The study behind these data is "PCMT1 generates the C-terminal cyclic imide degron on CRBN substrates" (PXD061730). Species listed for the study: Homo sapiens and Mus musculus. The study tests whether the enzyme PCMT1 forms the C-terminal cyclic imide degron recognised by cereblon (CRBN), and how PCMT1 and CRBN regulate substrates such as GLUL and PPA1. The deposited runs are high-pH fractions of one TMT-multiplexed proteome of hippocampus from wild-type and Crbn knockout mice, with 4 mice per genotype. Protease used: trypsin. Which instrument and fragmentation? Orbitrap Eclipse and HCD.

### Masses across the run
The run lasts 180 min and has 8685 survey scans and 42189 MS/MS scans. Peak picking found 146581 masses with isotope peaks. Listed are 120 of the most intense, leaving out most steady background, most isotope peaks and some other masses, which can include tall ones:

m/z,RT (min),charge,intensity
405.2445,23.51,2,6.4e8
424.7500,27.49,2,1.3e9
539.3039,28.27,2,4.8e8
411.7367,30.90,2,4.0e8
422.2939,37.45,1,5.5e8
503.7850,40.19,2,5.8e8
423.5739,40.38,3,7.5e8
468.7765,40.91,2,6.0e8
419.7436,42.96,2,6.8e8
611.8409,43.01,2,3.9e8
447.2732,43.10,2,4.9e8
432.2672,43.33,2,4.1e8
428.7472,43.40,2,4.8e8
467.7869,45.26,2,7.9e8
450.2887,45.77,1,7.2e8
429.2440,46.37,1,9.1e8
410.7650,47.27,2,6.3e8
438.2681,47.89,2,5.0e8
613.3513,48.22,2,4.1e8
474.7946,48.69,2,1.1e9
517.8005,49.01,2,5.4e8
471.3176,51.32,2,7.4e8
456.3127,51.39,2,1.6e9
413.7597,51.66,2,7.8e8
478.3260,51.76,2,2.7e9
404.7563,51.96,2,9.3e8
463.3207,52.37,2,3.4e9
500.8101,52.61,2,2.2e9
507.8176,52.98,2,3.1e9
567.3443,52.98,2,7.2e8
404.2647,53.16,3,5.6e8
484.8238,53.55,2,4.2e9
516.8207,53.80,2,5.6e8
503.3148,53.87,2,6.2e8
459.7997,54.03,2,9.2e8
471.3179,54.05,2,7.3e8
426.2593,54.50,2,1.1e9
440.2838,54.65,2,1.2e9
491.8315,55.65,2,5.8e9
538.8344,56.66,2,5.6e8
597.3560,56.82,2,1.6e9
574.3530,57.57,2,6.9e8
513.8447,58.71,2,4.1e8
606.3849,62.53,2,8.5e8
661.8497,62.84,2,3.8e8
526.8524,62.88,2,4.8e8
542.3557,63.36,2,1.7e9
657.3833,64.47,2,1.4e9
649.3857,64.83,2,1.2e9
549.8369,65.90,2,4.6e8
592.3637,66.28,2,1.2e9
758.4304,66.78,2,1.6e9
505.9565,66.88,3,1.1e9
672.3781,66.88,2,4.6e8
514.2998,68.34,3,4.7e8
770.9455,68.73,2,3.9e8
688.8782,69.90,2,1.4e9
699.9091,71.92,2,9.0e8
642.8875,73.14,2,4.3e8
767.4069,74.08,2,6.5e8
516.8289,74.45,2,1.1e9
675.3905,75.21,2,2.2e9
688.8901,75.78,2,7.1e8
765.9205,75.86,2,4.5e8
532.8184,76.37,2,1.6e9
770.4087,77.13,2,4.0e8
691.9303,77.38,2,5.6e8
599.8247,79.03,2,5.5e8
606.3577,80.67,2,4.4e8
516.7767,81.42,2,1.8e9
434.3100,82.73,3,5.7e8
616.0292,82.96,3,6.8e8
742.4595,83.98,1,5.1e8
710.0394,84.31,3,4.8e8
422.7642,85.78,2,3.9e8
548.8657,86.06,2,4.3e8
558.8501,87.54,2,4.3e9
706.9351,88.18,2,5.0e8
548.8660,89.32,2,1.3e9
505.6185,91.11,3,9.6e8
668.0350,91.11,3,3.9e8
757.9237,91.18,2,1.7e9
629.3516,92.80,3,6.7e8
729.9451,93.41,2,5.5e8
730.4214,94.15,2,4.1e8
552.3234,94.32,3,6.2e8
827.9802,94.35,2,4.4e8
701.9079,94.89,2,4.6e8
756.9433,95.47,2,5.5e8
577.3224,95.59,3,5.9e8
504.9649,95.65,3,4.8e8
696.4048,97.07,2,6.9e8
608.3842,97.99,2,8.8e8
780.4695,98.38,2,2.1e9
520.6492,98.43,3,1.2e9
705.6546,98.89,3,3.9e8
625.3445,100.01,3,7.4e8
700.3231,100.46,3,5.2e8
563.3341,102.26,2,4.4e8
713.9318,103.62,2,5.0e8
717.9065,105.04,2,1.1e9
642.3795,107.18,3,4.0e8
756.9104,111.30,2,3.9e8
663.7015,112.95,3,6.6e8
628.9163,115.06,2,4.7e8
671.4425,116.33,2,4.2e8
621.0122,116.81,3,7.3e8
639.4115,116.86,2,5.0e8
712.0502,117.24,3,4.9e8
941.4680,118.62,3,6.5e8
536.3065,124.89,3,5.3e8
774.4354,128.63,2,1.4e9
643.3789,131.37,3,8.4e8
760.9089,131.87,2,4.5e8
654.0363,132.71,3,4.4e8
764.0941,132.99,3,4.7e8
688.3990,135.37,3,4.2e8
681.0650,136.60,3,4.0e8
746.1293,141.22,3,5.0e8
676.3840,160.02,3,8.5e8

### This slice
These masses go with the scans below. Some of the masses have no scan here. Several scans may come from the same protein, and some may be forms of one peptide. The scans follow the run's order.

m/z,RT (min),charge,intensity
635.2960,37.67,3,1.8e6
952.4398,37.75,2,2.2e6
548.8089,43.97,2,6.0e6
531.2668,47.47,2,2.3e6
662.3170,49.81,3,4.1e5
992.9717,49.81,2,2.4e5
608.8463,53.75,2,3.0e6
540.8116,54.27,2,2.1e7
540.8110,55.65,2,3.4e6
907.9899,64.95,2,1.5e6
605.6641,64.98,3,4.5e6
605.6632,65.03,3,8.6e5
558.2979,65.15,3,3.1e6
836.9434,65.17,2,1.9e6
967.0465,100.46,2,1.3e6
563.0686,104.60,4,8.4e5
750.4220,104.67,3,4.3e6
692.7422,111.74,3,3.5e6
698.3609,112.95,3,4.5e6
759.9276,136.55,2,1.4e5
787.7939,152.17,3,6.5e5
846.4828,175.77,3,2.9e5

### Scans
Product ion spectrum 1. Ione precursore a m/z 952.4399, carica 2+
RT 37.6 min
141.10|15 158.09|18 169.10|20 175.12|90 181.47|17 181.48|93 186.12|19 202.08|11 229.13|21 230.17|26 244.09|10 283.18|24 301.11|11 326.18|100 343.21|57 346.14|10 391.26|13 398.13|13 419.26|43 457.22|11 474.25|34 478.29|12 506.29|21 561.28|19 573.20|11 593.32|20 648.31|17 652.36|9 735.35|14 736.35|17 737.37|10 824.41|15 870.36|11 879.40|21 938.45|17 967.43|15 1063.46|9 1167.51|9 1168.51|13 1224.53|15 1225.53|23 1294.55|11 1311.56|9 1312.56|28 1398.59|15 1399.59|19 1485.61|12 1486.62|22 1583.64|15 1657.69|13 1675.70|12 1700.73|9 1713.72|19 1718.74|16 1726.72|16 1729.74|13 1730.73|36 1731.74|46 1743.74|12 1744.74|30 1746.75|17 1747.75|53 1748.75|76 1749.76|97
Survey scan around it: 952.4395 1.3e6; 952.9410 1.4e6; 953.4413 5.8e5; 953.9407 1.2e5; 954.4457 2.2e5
Peak identities: y1 +R (175.12) | y3 +PA (343.21) | y4 +M (474.25) | y5 +S (561.28) | y6 +S (648.31) | y7 +S (735.35) | y9 +GS (879.40) | y12 +SNS (1167.51) | y13 +G (1224.53) | y14 +S (1311.56) | y15 +S (1398.59) | b1 +(tmtpro)-N (419.26) | b2 +S (506.29) | b3 +S (593.32) | b5 +SG (737.37) | b6 +S (824.41) | b7 +N (938.45) | y1-NH3 (158.09) | y2-NH3 (229.13) | y3-NH3 (326.18) | y4-NH3 (457.22) | y11-NH3 (1063.46) | a1 (391.26) | a2 (478.29) | int(PA-CO) (141.10) | int(PA) (169.10) | int(SN) (202.08) | int(SGSN) (346.14) | y12 M+1 (1168.51) | y15 M+1 (1399.59)
Leading candidate: (tmtpro)-NSSSGSNSGSSSSMPAR
Match confidence: near certain
Other possibilities: -

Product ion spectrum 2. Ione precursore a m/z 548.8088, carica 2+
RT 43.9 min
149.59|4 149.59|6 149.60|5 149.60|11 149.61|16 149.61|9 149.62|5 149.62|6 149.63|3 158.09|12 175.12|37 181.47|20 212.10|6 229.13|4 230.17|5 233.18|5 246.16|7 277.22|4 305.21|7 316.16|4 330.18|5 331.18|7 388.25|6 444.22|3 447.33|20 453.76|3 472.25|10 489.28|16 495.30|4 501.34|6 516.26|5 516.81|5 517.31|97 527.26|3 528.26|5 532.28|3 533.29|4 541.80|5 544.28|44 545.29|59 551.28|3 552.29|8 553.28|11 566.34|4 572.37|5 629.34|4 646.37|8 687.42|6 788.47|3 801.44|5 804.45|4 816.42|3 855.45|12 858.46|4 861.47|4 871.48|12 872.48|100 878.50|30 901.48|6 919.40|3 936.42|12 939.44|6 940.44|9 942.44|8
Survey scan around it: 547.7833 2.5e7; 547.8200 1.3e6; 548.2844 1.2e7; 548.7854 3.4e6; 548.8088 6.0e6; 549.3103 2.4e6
Peak identities: y1 +R (175.12) | y2 +A (246.16) | y5 +ANT (532.28) | y1-NH3 (158.09) | y2-NH3 (229.13) | y3-NH3 (330.18) | y4-NH3 (444.22) | b2-CH4SO (501.34) | b3-CH4SO (572.37) | precursor-CH4SO(2+) (516.81) | whole tag (305.21)
Leading candidate: (tmtpro)-M(ox)IANTAR
Match confidence: very likely
Other possibilities: -

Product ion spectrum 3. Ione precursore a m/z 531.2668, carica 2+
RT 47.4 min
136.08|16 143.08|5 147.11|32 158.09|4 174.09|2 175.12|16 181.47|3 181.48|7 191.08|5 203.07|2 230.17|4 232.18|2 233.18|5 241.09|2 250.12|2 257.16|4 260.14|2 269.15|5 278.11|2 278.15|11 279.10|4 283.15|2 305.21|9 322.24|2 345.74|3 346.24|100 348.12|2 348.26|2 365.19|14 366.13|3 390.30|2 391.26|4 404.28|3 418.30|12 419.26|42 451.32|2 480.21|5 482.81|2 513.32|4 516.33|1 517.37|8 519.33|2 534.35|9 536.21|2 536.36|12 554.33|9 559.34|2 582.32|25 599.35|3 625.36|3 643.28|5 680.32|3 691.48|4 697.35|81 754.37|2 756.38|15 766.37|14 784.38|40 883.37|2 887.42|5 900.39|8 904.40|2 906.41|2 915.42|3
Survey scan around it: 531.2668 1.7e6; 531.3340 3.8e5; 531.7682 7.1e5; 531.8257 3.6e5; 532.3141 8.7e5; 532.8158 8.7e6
Peak identities: nothing assigned
Leading candidate: unknown

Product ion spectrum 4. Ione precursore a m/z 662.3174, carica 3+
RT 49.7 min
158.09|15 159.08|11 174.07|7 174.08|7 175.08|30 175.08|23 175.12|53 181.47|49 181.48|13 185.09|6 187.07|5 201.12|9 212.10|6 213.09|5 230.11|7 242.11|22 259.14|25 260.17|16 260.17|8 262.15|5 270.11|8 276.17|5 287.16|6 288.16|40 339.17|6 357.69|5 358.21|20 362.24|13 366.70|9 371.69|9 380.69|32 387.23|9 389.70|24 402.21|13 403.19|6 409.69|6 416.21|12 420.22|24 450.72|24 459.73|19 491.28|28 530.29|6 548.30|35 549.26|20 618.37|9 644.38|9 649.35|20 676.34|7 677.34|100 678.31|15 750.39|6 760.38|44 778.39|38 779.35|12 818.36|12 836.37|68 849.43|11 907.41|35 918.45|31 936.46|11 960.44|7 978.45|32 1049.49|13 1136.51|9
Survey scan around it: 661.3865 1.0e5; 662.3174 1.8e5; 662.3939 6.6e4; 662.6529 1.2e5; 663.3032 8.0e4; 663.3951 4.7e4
Peak identities: y1 +R (175.12) | y2 +S (262.15) | y4 +GT (420.22) | y5 +E (549.26) | y6 +E (678.31) | y7 +T (779.35) | y8 +G (836.37) | y9 +A (907.41) | y10 +A (978.45) | y11 +A (1049.49) | y12 +S (1136.51) | b1 +(tmtpro)-G (362.24) | b2 +E (491.28) | b3 +G (548.30) | b4 +E (677.34) | b5 +T (778.39) | b6 +A (849.43) | b7 +S (936.46) | y1-NH3 (158.09) | y4-H2O (402.21) | y4-NH3 (403.19) | y8-H2O (818.36) | y8-H2O(2+) (409.69) | y10-H2O (960.44) | b3-H2O (530.29) | b5-H2O (760.38) | b7-H2O (918.45) | a4 (649.35) | a5 (750.39) | int(AS) (159.08) | int(EG) (187.07) | int(ASA-H2O) (212.10) | int(ASA) (230.11)
Leading candidate: (tmtpro)-GEGETASAAAGTEEGTSR
Match confidence: near certain
Other possibilities: -

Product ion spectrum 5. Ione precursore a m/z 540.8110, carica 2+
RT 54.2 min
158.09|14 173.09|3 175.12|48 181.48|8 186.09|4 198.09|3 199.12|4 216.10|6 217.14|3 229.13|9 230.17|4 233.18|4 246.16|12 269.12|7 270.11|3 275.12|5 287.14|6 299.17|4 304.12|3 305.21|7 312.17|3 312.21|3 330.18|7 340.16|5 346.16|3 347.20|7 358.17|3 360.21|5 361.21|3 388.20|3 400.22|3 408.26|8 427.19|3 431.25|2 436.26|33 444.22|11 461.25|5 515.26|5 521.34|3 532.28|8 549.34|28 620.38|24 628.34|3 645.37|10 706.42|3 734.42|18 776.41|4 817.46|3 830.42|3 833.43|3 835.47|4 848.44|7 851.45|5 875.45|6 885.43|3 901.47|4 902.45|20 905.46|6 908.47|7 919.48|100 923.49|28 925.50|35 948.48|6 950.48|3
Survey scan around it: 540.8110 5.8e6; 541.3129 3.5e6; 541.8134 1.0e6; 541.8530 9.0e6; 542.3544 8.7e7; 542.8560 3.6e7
Compared with scan 2, this peptide measures about 16.00 Da lighter. Shared peaks include that scan's y1, y2 and y5.
Peak identities: y1 +R (175.12) | y2 +A (246.16) | y3 +T (347.20) | y4 +N (461.25) | y5 +A (532.28) | y6 +I (645.37) | b1 +(tmtpro)-M (436.26) | b2 +I (549.34) | b3 +A (620.38) | b4 +N (734.42) | b5 +T (835.47) | y1-NH3 (158.09) | y2-NH3 (229.13) | y3-NH3 (330.18) | y4-NH3 (444.22) | y5-NH3 (515.26) | y6-NH3 (628.34) | b5-H2O (817.46) | a1 (408.26) | a2 (521.34) | a4 (706.42) | int(TA) (173.09) | int(AN) (186.09) | int(NT-H2O) (198.09) | int(NT) (216.10) | int(ANT-H2O) (269.12) | int(ANT) (287.14) | int(IAN) (299.17) | int(ANTA) (358.17) | int(IANT) (400.22) | whole tag (305.21)
Leading candidate: (tmtpro)-MIANTAR
Match confidence: near certain
Other possibilities: -

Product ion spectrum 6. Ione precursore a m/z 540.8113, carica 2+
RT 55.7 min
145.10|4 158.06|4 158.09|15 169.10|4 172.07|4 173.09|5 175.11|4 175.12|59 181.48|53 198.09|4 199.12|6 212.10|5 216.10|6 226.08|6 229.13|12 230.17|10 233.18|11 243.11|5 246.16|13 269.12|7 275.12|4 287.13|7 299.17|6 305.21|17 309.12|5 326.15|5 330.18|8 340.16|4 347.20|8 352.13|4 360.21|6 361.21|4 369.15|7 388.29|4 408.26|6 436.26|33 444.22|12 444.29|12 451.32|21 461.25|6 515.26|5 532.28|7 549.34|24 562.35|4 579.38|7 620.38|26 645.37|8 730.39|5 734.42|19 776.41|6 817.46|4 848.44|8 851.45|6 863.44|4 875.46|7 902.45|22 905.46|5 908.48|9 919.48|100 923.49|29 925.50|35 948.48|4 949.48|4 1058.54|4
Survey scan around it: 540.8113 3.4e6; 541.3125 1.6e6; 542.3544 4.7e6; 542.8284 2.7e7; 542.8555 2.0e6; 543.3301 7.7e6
The same precursor as scan 5, but 2 min later. Shared peaks include scan 5's b3, b4, y1, y2, y3, y4, y5 and y6.
Peak identities: y1 +R (175.12) | y2 +A (246.16) | y3 +T (347.20) | y4 +N (461.25) | y5 +A (532.28) | y6 +I (645.37) | b1 +(tmtpro)-M (436.26) | b2 +I (549.34) | b3 +A (620.38) | b4 +N (734.42) | y1-NH3 (158.09) | y2-NH3 (229.13) | y3-NH3 (330.18) | y4-NH3 (444.22) | y5-NH3 (515.26) | b5-H2O (817.46) | a1 (408.26) | int(ANT-H2O) (269.12) | int(ANT) (287.13) | int(IAN) (299.17) | whole tag (305.21)
Leading candidate: (tmtpro)-MIANTAR
Match confidence: near certain
Other possibilities: -

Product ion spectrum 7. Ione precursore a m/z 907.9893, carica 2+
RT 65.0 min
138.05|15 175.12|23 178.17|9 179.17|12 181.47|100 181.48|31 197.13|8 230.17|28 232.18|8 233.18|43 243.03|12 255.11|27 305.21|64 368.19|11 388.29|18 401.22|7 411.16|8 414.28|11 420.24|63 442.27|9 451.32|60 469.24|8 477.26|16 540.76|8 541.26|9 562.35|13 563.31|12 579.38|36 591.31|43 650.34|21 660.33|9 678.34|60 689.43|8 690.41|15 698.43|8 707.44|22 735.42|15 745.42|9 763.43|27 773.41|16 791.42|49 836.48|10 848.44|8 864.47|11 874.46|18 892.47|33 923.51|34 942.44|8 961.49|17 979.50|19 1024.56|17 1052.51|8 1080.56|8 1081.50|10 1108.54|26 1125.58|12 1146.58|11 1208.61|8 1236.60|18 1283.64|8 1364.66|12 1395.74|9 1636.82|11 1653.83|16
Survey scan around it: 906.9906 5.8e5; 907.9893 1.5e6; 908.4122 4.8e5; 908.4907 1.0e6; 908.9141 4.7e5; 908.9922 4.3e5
Peak identities: y1 +K(tmtpro) (451.32) | y2 +Q (579.38) | y3 +Q (707.44) | y4 +E (836.48) | y5 +S (923.51) | y6 +T (1024.56) | y10 (1395.74) | b1 +(tmtpro)-D (420.24) | b2 +G (477.26) | b3 +N (591.31) | b4 +S (678.34) | b5 +L (791.42) | b6 +T (892.47) | b7 +S (979.50) | b8 +E (1108.54) | b9 +Q (1236.60) | b10 +Q (1364.66) | y2-NH3 (562.35) | y3-H2O (689.43) | y3-NH3 (690.41) | b4-H2O (660.33) | b5-H2O (773.41) | b6-H2O (874.46) | b7-H2O (961.49) | a3 (563.31) | a4 (650.34) | a5 (763.43) | a6 (864.47) | a8 (1080.56) | a9 (1208.61) | whole tag (305.21)
Leading candidate: (tmtpro)-DGNSLTSEQQK(tmtpro)
Match confidence: near certain
Other possibilities: -

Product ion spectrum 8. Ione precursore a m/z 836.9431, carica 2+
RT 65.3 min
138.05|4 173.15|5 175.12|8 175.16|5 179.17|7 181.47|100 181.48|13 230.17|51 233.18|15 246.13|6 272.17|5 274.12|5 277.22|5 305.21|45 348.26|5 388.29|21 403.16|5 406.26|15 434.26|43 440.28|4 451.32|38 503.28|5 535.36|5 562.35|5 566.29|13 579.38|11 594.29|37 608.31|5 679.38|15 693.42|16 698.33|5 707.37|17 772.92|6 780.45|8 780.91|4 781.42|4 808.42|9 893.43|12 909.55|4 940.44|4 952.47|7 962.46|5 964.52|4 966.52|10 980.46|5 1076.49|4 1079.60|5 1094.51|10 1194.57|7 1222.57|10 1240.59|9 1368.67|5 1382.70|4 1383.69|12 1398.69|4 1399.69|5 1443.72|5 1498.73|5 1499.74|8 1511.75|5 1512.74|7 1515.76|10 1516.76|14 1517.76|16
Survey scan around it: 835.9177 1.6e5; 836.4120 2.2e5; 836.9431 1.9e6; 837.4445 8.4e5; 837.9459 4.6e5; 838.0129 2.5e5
Peak identities: y1 +K(tmtpro) (451.32) | y2 +Q (579.38) | y3 +N (693.42) | y4 +S (780.45) | y6 +EG (966.52) | y7 +L (1079.60) | b1 +(tmtpro)-E (434.26) | b2 +C(cam) (594.29) | b3 +L (707.37) | b5 +EG (893.43) | b6 +S (980.46) | b7 +N (1094.51) | b8 +Q (1222.57) | y2-NH3 (562.35) | b6-H2O (962.46) | b7-H2O (1076.49) | a1 (406.26) | a2 (566.29) | a3 (679.38) | a6 (952.47) | a8 (1194.57) | int(C(cam)LE) (403.16) | whole tag (305.21)
Leading candidate: (tmtpro)-EC(cam)LEGSNQK(tmtpro)
Match confidence: near certain
Other possibilities: -

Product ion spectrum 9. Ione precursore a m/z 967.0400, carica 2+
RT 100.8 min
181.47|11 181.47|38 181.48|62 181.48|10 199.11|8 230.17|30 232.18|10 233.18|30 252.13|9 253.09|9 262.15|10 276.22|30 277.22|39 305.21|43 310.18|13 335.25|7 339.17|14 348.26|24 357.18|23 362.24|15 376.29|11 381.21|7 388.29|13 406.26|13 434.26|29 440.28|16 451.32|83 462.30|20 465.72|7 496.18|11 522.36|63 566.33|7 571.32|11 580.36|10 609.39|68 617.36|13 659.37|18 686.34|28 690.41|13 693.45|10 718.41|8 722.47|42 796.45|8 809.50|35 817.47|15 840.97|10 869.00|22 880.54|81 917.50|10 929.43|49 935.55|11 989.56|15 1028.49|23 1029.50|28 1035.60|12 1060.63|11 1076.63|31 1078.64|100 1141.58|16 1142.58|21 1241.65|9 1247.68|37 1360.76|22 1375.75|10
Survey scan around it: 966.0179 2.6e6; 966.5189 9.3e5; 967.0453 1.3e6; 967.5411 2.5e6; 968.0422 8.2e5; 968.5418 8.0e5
Peak identities: y1 +K(tmtpro) (451.32) | y2 +E (580.36) | y3 +L (693.45) | b1 +(tmtpro)-E (434.26) | b2 +H (571.32) | b3 +D (686.34) | b5 +QD (929.43) | b6 +V (1028.49) | b7 +L (1141.58) | a1 (406.26) | whole tag (305.21) | b6 M+1 (1029.50) | b7 M+1 (1142.58)
Leading candidate: (tmtpro)-EHDQDVLVLEK(tmtpro)
Match confidence: very likely
Other possibilities: -

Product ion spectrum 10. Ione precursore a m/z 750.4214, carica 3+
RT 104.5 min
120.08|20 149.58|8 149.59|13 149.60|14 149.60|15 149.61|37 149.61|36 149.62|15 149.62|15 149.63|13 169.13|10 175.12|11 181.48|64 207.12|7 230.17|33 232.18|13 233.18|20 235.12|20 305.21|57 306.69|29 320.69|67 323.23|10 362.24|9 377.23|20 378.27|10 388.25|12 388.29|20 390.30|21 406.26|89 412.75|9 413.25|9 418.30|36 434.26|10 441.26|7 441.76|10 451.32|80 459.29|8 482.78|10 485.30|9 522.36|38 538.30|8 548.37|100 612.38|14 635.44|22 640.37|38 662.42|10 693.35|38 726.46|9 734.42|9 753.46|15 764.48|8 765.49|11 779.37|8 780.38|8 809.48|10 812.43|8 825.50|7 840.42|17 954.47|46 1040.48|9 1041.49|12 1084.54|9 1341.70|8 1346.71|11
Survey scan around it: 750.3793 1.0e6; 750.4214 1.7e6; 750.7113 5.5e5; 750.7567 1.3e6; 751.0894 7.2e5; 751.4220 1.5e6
Peak identities: y1 +K(tmtpro) (451.32) | y2 +A (522.36) | y3 +L (635.44) | y4 +E (764.48) | b1 +(tmtpro)-T (406.26) | b3 +PH (640.37) | b3(2+) (320.69) | b4 +L (753.46) | b4(2+) (377.23) | b5(2+) +A (412.75) | b6(2+) +G (441.26) | b2-H2O (485.30) | b7-H2O(2+) (482.78) | a1 (378.27) | a3 (612.38) | imm. F (120.08) | whole tag (305.21) | b5(2+) M+1 (413.25)
Leading candidate: (tmtpro)-TPHLAGTQNNFELAK(tmtpro)
Match confidence: near certain
Other possibilities: -

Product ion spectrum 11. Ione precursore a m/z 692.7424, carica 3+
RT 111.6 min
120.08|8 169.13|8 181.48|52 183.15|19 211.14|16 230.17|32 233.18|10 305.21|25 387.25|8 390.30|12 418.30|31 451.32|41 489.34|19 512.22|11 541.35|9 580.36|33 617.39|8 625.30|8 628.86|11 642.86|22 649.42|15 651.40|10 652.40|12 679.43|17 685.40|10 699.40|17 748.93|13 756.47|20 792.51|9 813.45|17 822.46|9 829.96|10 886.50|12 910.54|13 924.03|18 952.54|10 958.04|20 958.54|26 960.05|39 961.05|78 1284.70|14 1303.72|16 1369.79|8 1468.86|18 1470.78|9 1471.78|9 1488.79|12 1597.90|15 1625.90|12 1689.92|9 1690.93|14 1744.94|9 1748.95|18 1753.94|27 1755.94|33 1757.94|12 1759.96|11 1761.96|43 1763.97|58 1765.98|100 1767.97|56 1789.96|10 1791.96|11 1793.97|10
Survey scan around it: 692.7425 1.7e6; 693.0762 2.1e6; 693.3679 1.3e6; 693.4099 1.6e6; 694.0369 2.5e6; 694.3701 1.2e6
Peak identities: y1 +K(tmtpro) (451.32) | y2 +E (580.36) | y3 +V (679.43) | y4 +L (792.51) | y9 (1303.72) | y12(2+) +AQR (829.96) | b1 +(tmtpro)-I (418.30) | b2 +A (489.34) | b3 +Q (617.39) | b4(2+) +R (387.25) | b9 (1284.70) | b9(2+) (642.86) | b10(2+) +L (699.40) | b11(2+) +V (748.93) | b12 +E (1625.90) | b12(2+) (813.45) | b4-NH3 (756.47) | b6-NH3 (910.54) | a1 (390.30) | a12 (1597.90) | int(PGPME) (512.22) | int(PGPMEL) (625.30) | whole tag (305.21)
Leading candidate: (tmtpro)-IAQRPGPMELVEK(tmtpro)
Match confidence: near certain
Other possibilities: -

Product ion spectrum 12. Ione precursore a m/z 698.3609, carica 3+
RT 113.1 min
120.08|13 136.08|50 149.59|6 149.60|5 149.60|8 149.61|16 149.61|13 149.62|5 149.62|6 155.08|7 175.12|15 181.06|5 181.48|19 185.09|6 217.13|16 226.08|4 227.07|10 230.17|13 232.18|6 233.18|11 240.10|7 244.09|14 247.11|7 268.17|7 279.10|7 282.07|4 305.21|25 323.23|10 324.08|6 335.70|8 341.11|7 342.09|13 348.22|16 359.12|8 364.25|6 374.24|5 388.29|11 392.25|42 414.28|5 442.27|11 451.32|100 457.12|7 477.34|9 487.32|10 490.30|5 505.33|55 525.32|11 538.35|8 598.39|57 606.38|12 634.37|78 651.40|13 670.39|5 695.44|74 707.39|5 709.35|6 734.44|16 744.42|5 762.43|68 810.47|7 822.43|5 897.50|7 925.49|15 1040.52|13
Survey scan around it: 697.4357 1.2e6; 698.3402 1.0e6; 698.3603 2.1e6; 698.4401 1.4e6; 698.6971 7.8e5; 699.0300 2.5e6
Peak identities: y1 +K(tmtpro) (451.32) | y2 +F (598.39) | y3 +P (695.44) | y3(2+) (348.22) | y4 +D (810.47) | b1 +(tmtpro)-S (392.25) | b2 +L (505.33) | b3 +E (634.37) | b4 +Q (762.43) | b5 +Y (925.49) | b6 +D (1040.52) | b2-H2O (487.32) | b4-H2O (744.42) | a1 (364.25) | a2 (477.34) | a3 (606.38) | a4 (734.44) | a5 (897.50) | int(DQ) (244.09) | int(YD) (279.10) | int(DQD) (359.12) | imm. F (120.08) | imm. Y (136.08) | whole tag (305.21)
Leading candidate: (tmtpro)-SLEQYDQDDPFK(tmtpro)
Match confidence: near certain
Other possibilities: -

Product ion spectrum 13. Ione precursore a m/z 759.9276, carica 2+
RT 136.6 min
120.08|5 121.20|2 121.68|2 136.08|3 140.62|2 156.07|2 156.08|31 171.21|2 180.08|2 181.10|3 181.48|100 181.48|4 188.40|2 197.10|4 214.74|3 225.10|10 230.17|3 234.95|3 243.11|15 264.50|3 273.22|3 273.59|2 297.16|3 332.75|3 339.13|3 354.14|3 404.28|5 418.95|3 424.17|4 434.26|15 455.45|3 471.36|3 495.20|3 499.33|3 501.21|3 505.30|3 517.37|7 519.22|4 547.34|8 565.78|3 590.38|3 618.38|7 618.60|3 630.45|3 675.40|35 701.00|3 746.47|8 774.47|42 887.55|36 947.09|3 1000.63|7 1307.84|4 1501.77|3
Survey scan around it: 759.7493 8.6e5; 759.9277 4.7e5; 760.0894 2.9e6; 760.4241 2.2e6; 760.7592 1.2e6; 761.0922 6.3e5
Peak identities: y1 +H (156.08) | y2 +S (243.11) | y4 +FE (519.22) | b1 +(tmtpro)-E (434.26) | b2 +L (547.34) | b3 +A (618.38) | b4 +G (675.40) | b5 +V (774.47) | b6 +L (887.55) | b7 +I (1000.63) | y2-H2O (225.10) | y3-H2O (354.14) | y4-H2O (501.21) | a3 (590.38) | a5 (746.47) | imm. F (120.08)
Leading candidate: (tmtpro)-ELAGVLIFESH
Match confidence: near certain
Other possibilities: -

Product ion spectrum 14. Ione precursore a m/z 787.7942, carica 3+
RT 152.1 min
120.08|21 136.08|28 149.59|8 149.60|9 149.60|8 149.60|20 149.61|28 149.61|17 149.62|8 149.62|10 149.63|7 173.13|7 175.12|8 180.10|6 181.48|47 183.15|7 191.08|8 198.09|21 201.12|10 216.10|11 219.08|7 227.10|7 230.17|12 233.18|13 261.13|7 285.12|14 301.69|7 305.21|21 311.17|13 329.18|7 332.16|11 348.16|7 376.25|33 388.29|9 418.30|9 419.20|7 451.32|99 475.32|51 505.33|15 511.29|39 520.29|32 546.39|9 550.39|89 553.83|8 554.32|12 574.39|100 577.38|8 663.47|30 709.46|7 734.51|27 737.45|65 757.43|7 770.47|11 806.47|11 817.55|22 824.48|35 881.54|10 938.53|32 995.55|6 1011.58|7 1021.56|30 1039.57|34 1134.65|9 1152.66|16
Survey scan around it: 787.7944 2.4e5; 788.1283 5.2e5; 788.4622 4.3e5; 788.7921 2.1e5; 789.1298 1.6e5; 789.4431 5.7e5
Peak identities: y1 +K(tmtpro) (451.32) | y2 +V (550.39) | y3 +I (663.47) | y4 +A (734.51) | y5 +M(ox) (881.54) | b1 +(tmtpro)-A (376.25) | b2 +V (475.32) | b3 +V (574.39) | b4 +Y (737.45) | b5 +S (824.48) | b6 +N (938.53) | b7 +T (1039.57) | b8 +I (1152.66) | y5-CH4SO (817.55) | b5-H2O (806.47) | b7-H2O (1021.56) | b8-H2O (1134.65) | a3 (546.39) | a4 (709.46) | a7 (1011.58) | int(SI-CO) (173.13) | int(M(ox)A-CO) (191.08) | int(NT-H2O) (198.09) | int(SI) (201.12) | int(NT) (216.10) | int(M(ox)A) (219.08) | int(IM(ox)) (261.13) | int(NTI-H2O) (311.17) | int(NTI) (329.18) | int(IM(ox)A) (332.16) | int(SIM(ox)) (348.16) | int(SIM(ox)A) (419.20) | imm. Y (136.08) | whole tag (305.21)
Leading candidate: (tmtpro)-AVVYSNTIQSIM(ox)AIVK(tmtpro)
Match confidence: near certain
Other possibilities: -

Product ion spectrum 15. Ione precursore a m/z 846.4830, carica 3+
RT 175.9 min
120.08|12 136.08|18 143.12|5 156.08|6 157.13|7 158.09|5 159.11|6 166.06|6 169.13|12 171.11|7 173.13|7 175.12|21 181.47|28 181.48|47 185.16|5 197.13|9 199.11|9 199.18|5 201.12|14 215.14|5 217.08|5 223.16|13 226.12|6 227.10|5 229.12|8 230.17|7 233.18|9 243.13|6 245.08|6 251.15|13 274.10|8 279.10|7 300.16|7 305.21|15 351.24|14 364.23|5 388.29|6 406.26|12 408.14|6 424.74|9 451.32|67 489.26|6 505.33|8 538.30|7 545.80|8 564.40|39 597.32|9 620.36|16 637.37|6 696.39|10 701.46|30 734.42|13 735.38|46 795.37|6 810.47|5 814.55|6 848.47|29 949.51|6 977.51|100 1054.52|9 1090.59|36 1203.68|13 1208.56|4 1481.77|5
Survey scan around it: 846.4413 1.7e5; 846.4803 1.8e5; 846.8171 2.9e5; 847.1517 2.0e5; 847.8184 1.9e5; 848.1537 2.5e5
Peak identities: y1 +K(tmtpro) (451.32) | y2 +I (564.40) | y3 +H (701.46) | y3(2+) (351.24) | y4 +L (814.55) | b1 +(tmtpro)-T (406.26) | b2 +V (505.33) | b3 +D (620.36) | b4 +D (735.38) | b5 +L (848.47) | b6 +E (977.51) | b7 +I (1090.59) | b8 +I (1203.68) | b10 +YD (1481.77) | a6 (949.51) | int(DL-CO) (201.12) | int(LE-CO) (215.14) | int(DE-CO) (217.08) | int(LH-CO) (223.16) | int(DL) (229.12) | int(LE) (243.13) | int(DE) (245.08) | int(LH) (251.15) | int(YD) (279.10) | int(LLH) (364.23) | int(YDE) (408.14) | imm. Y (136.08) | whole tag (305.21)
Leading candidate: (tmtpro)-TVDDLEIIYDELLHIK(tmtpro)
Match confidence: near certain
Other possibilities: -

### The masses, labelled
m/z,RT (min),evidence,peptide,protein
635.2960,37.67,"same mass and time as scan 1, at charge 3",(tmtpro)-NSSSGSNSGSSSSMPAR,Mrtfb
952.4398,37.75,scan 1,(tmtpro)-NSSSGSNSGSSSSMPAR,Mrtfb
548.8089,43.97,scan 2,(tmtpro)-M(ox)IANTAR,Rapgef4
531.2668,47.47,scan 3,unlabelled,-
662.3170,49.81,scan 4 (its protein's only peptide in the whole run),(tmtpro)-GEGETASAAAGTEEGTSR,Ogfod1 (rests on one peptide)
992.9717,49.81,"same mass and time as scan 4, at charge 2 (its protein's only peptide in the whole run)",(tmtpro)-GEGETASAAAGTEEGTSR,Ogfod1 (rests on one peptide)
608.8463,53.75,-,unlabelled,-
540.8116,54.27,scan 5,(tmtpro)-MIANTAR,Rapgef4
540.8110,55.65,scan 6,(tmtpro)-MIANTAR,Rapgef4
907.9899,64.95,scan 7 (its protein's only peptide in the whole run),(tmtpro)-DGNSLTSEQQK(tmtpro),Lpcat3 (rests on one peptide)
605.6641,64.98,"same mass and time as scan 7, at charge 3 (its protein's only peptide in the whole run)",(tmtpro)-DGNSLTSEQQK(tmtpro),Lpcat3 (rests on one peptide)
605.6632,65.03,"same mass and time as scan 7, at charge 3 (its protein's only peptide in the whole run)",(tmtpro)-DGNSLTSEQQK(tmtpro),Lpcat3 (rests on one peptide)
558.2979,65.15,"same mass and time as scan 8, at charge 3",(tmtpro)-EC(cam)LEGSNQK(tmtpro),Mrtfb
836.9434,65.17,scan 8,(tmtpro)-EC(cam)LEGSNQK(tmtpro),Mrtfb
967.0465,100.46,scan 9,(tmtpro)-EHDQDVLVLEK(tmtpro),Rapgef4
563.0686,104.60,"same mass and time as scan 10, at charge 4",(tmtpro)-TPHLAGTQNNFELAK(tmtpro),Folh1
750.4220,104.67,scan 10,(tmtpro)-TPHLAGTQNNFELAK(tmtpro),Folh1
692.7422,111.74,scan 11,(tmtpro)-IAQRPGPMELVEK(tmtpro),Mrtfb (or a close relative)
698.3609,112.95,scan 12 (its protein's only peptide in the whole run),(tmtpro)-SLEQYDQDDPFK(tmtpro),Eps15l1 (rests on one peptide)
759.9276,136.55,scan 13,(tmtpro)-ELAGVLIFESH,Rapgef4
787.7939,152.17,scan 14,(tmtpro)-AVVYSNTIQSIM(ox)AIVK(tmtpro),Gnai2
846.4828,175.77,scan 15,(tmtpro)-TVDDLEIIYDELLHIK(tmtpro),Rapgef4

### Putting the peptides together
- Scans 1, 8 and 11: 3 peptides of Myocardin-related transcription factor B (Mrtfb, P59759). These scans cover residues 28-36, 134-146 and 358-374 of its 1080 residues. 1 of the peptides could also come from a close relative.
- Scans 2, 5, 6, 9, 13 and 15: 4 peptides of Rap guanine nucleotide exchange factor 4 (Rapgef4, Q9EQZ6). These scans cover residues 340-355, 367-377, 469-479 and 953-959 of its 1011 residues.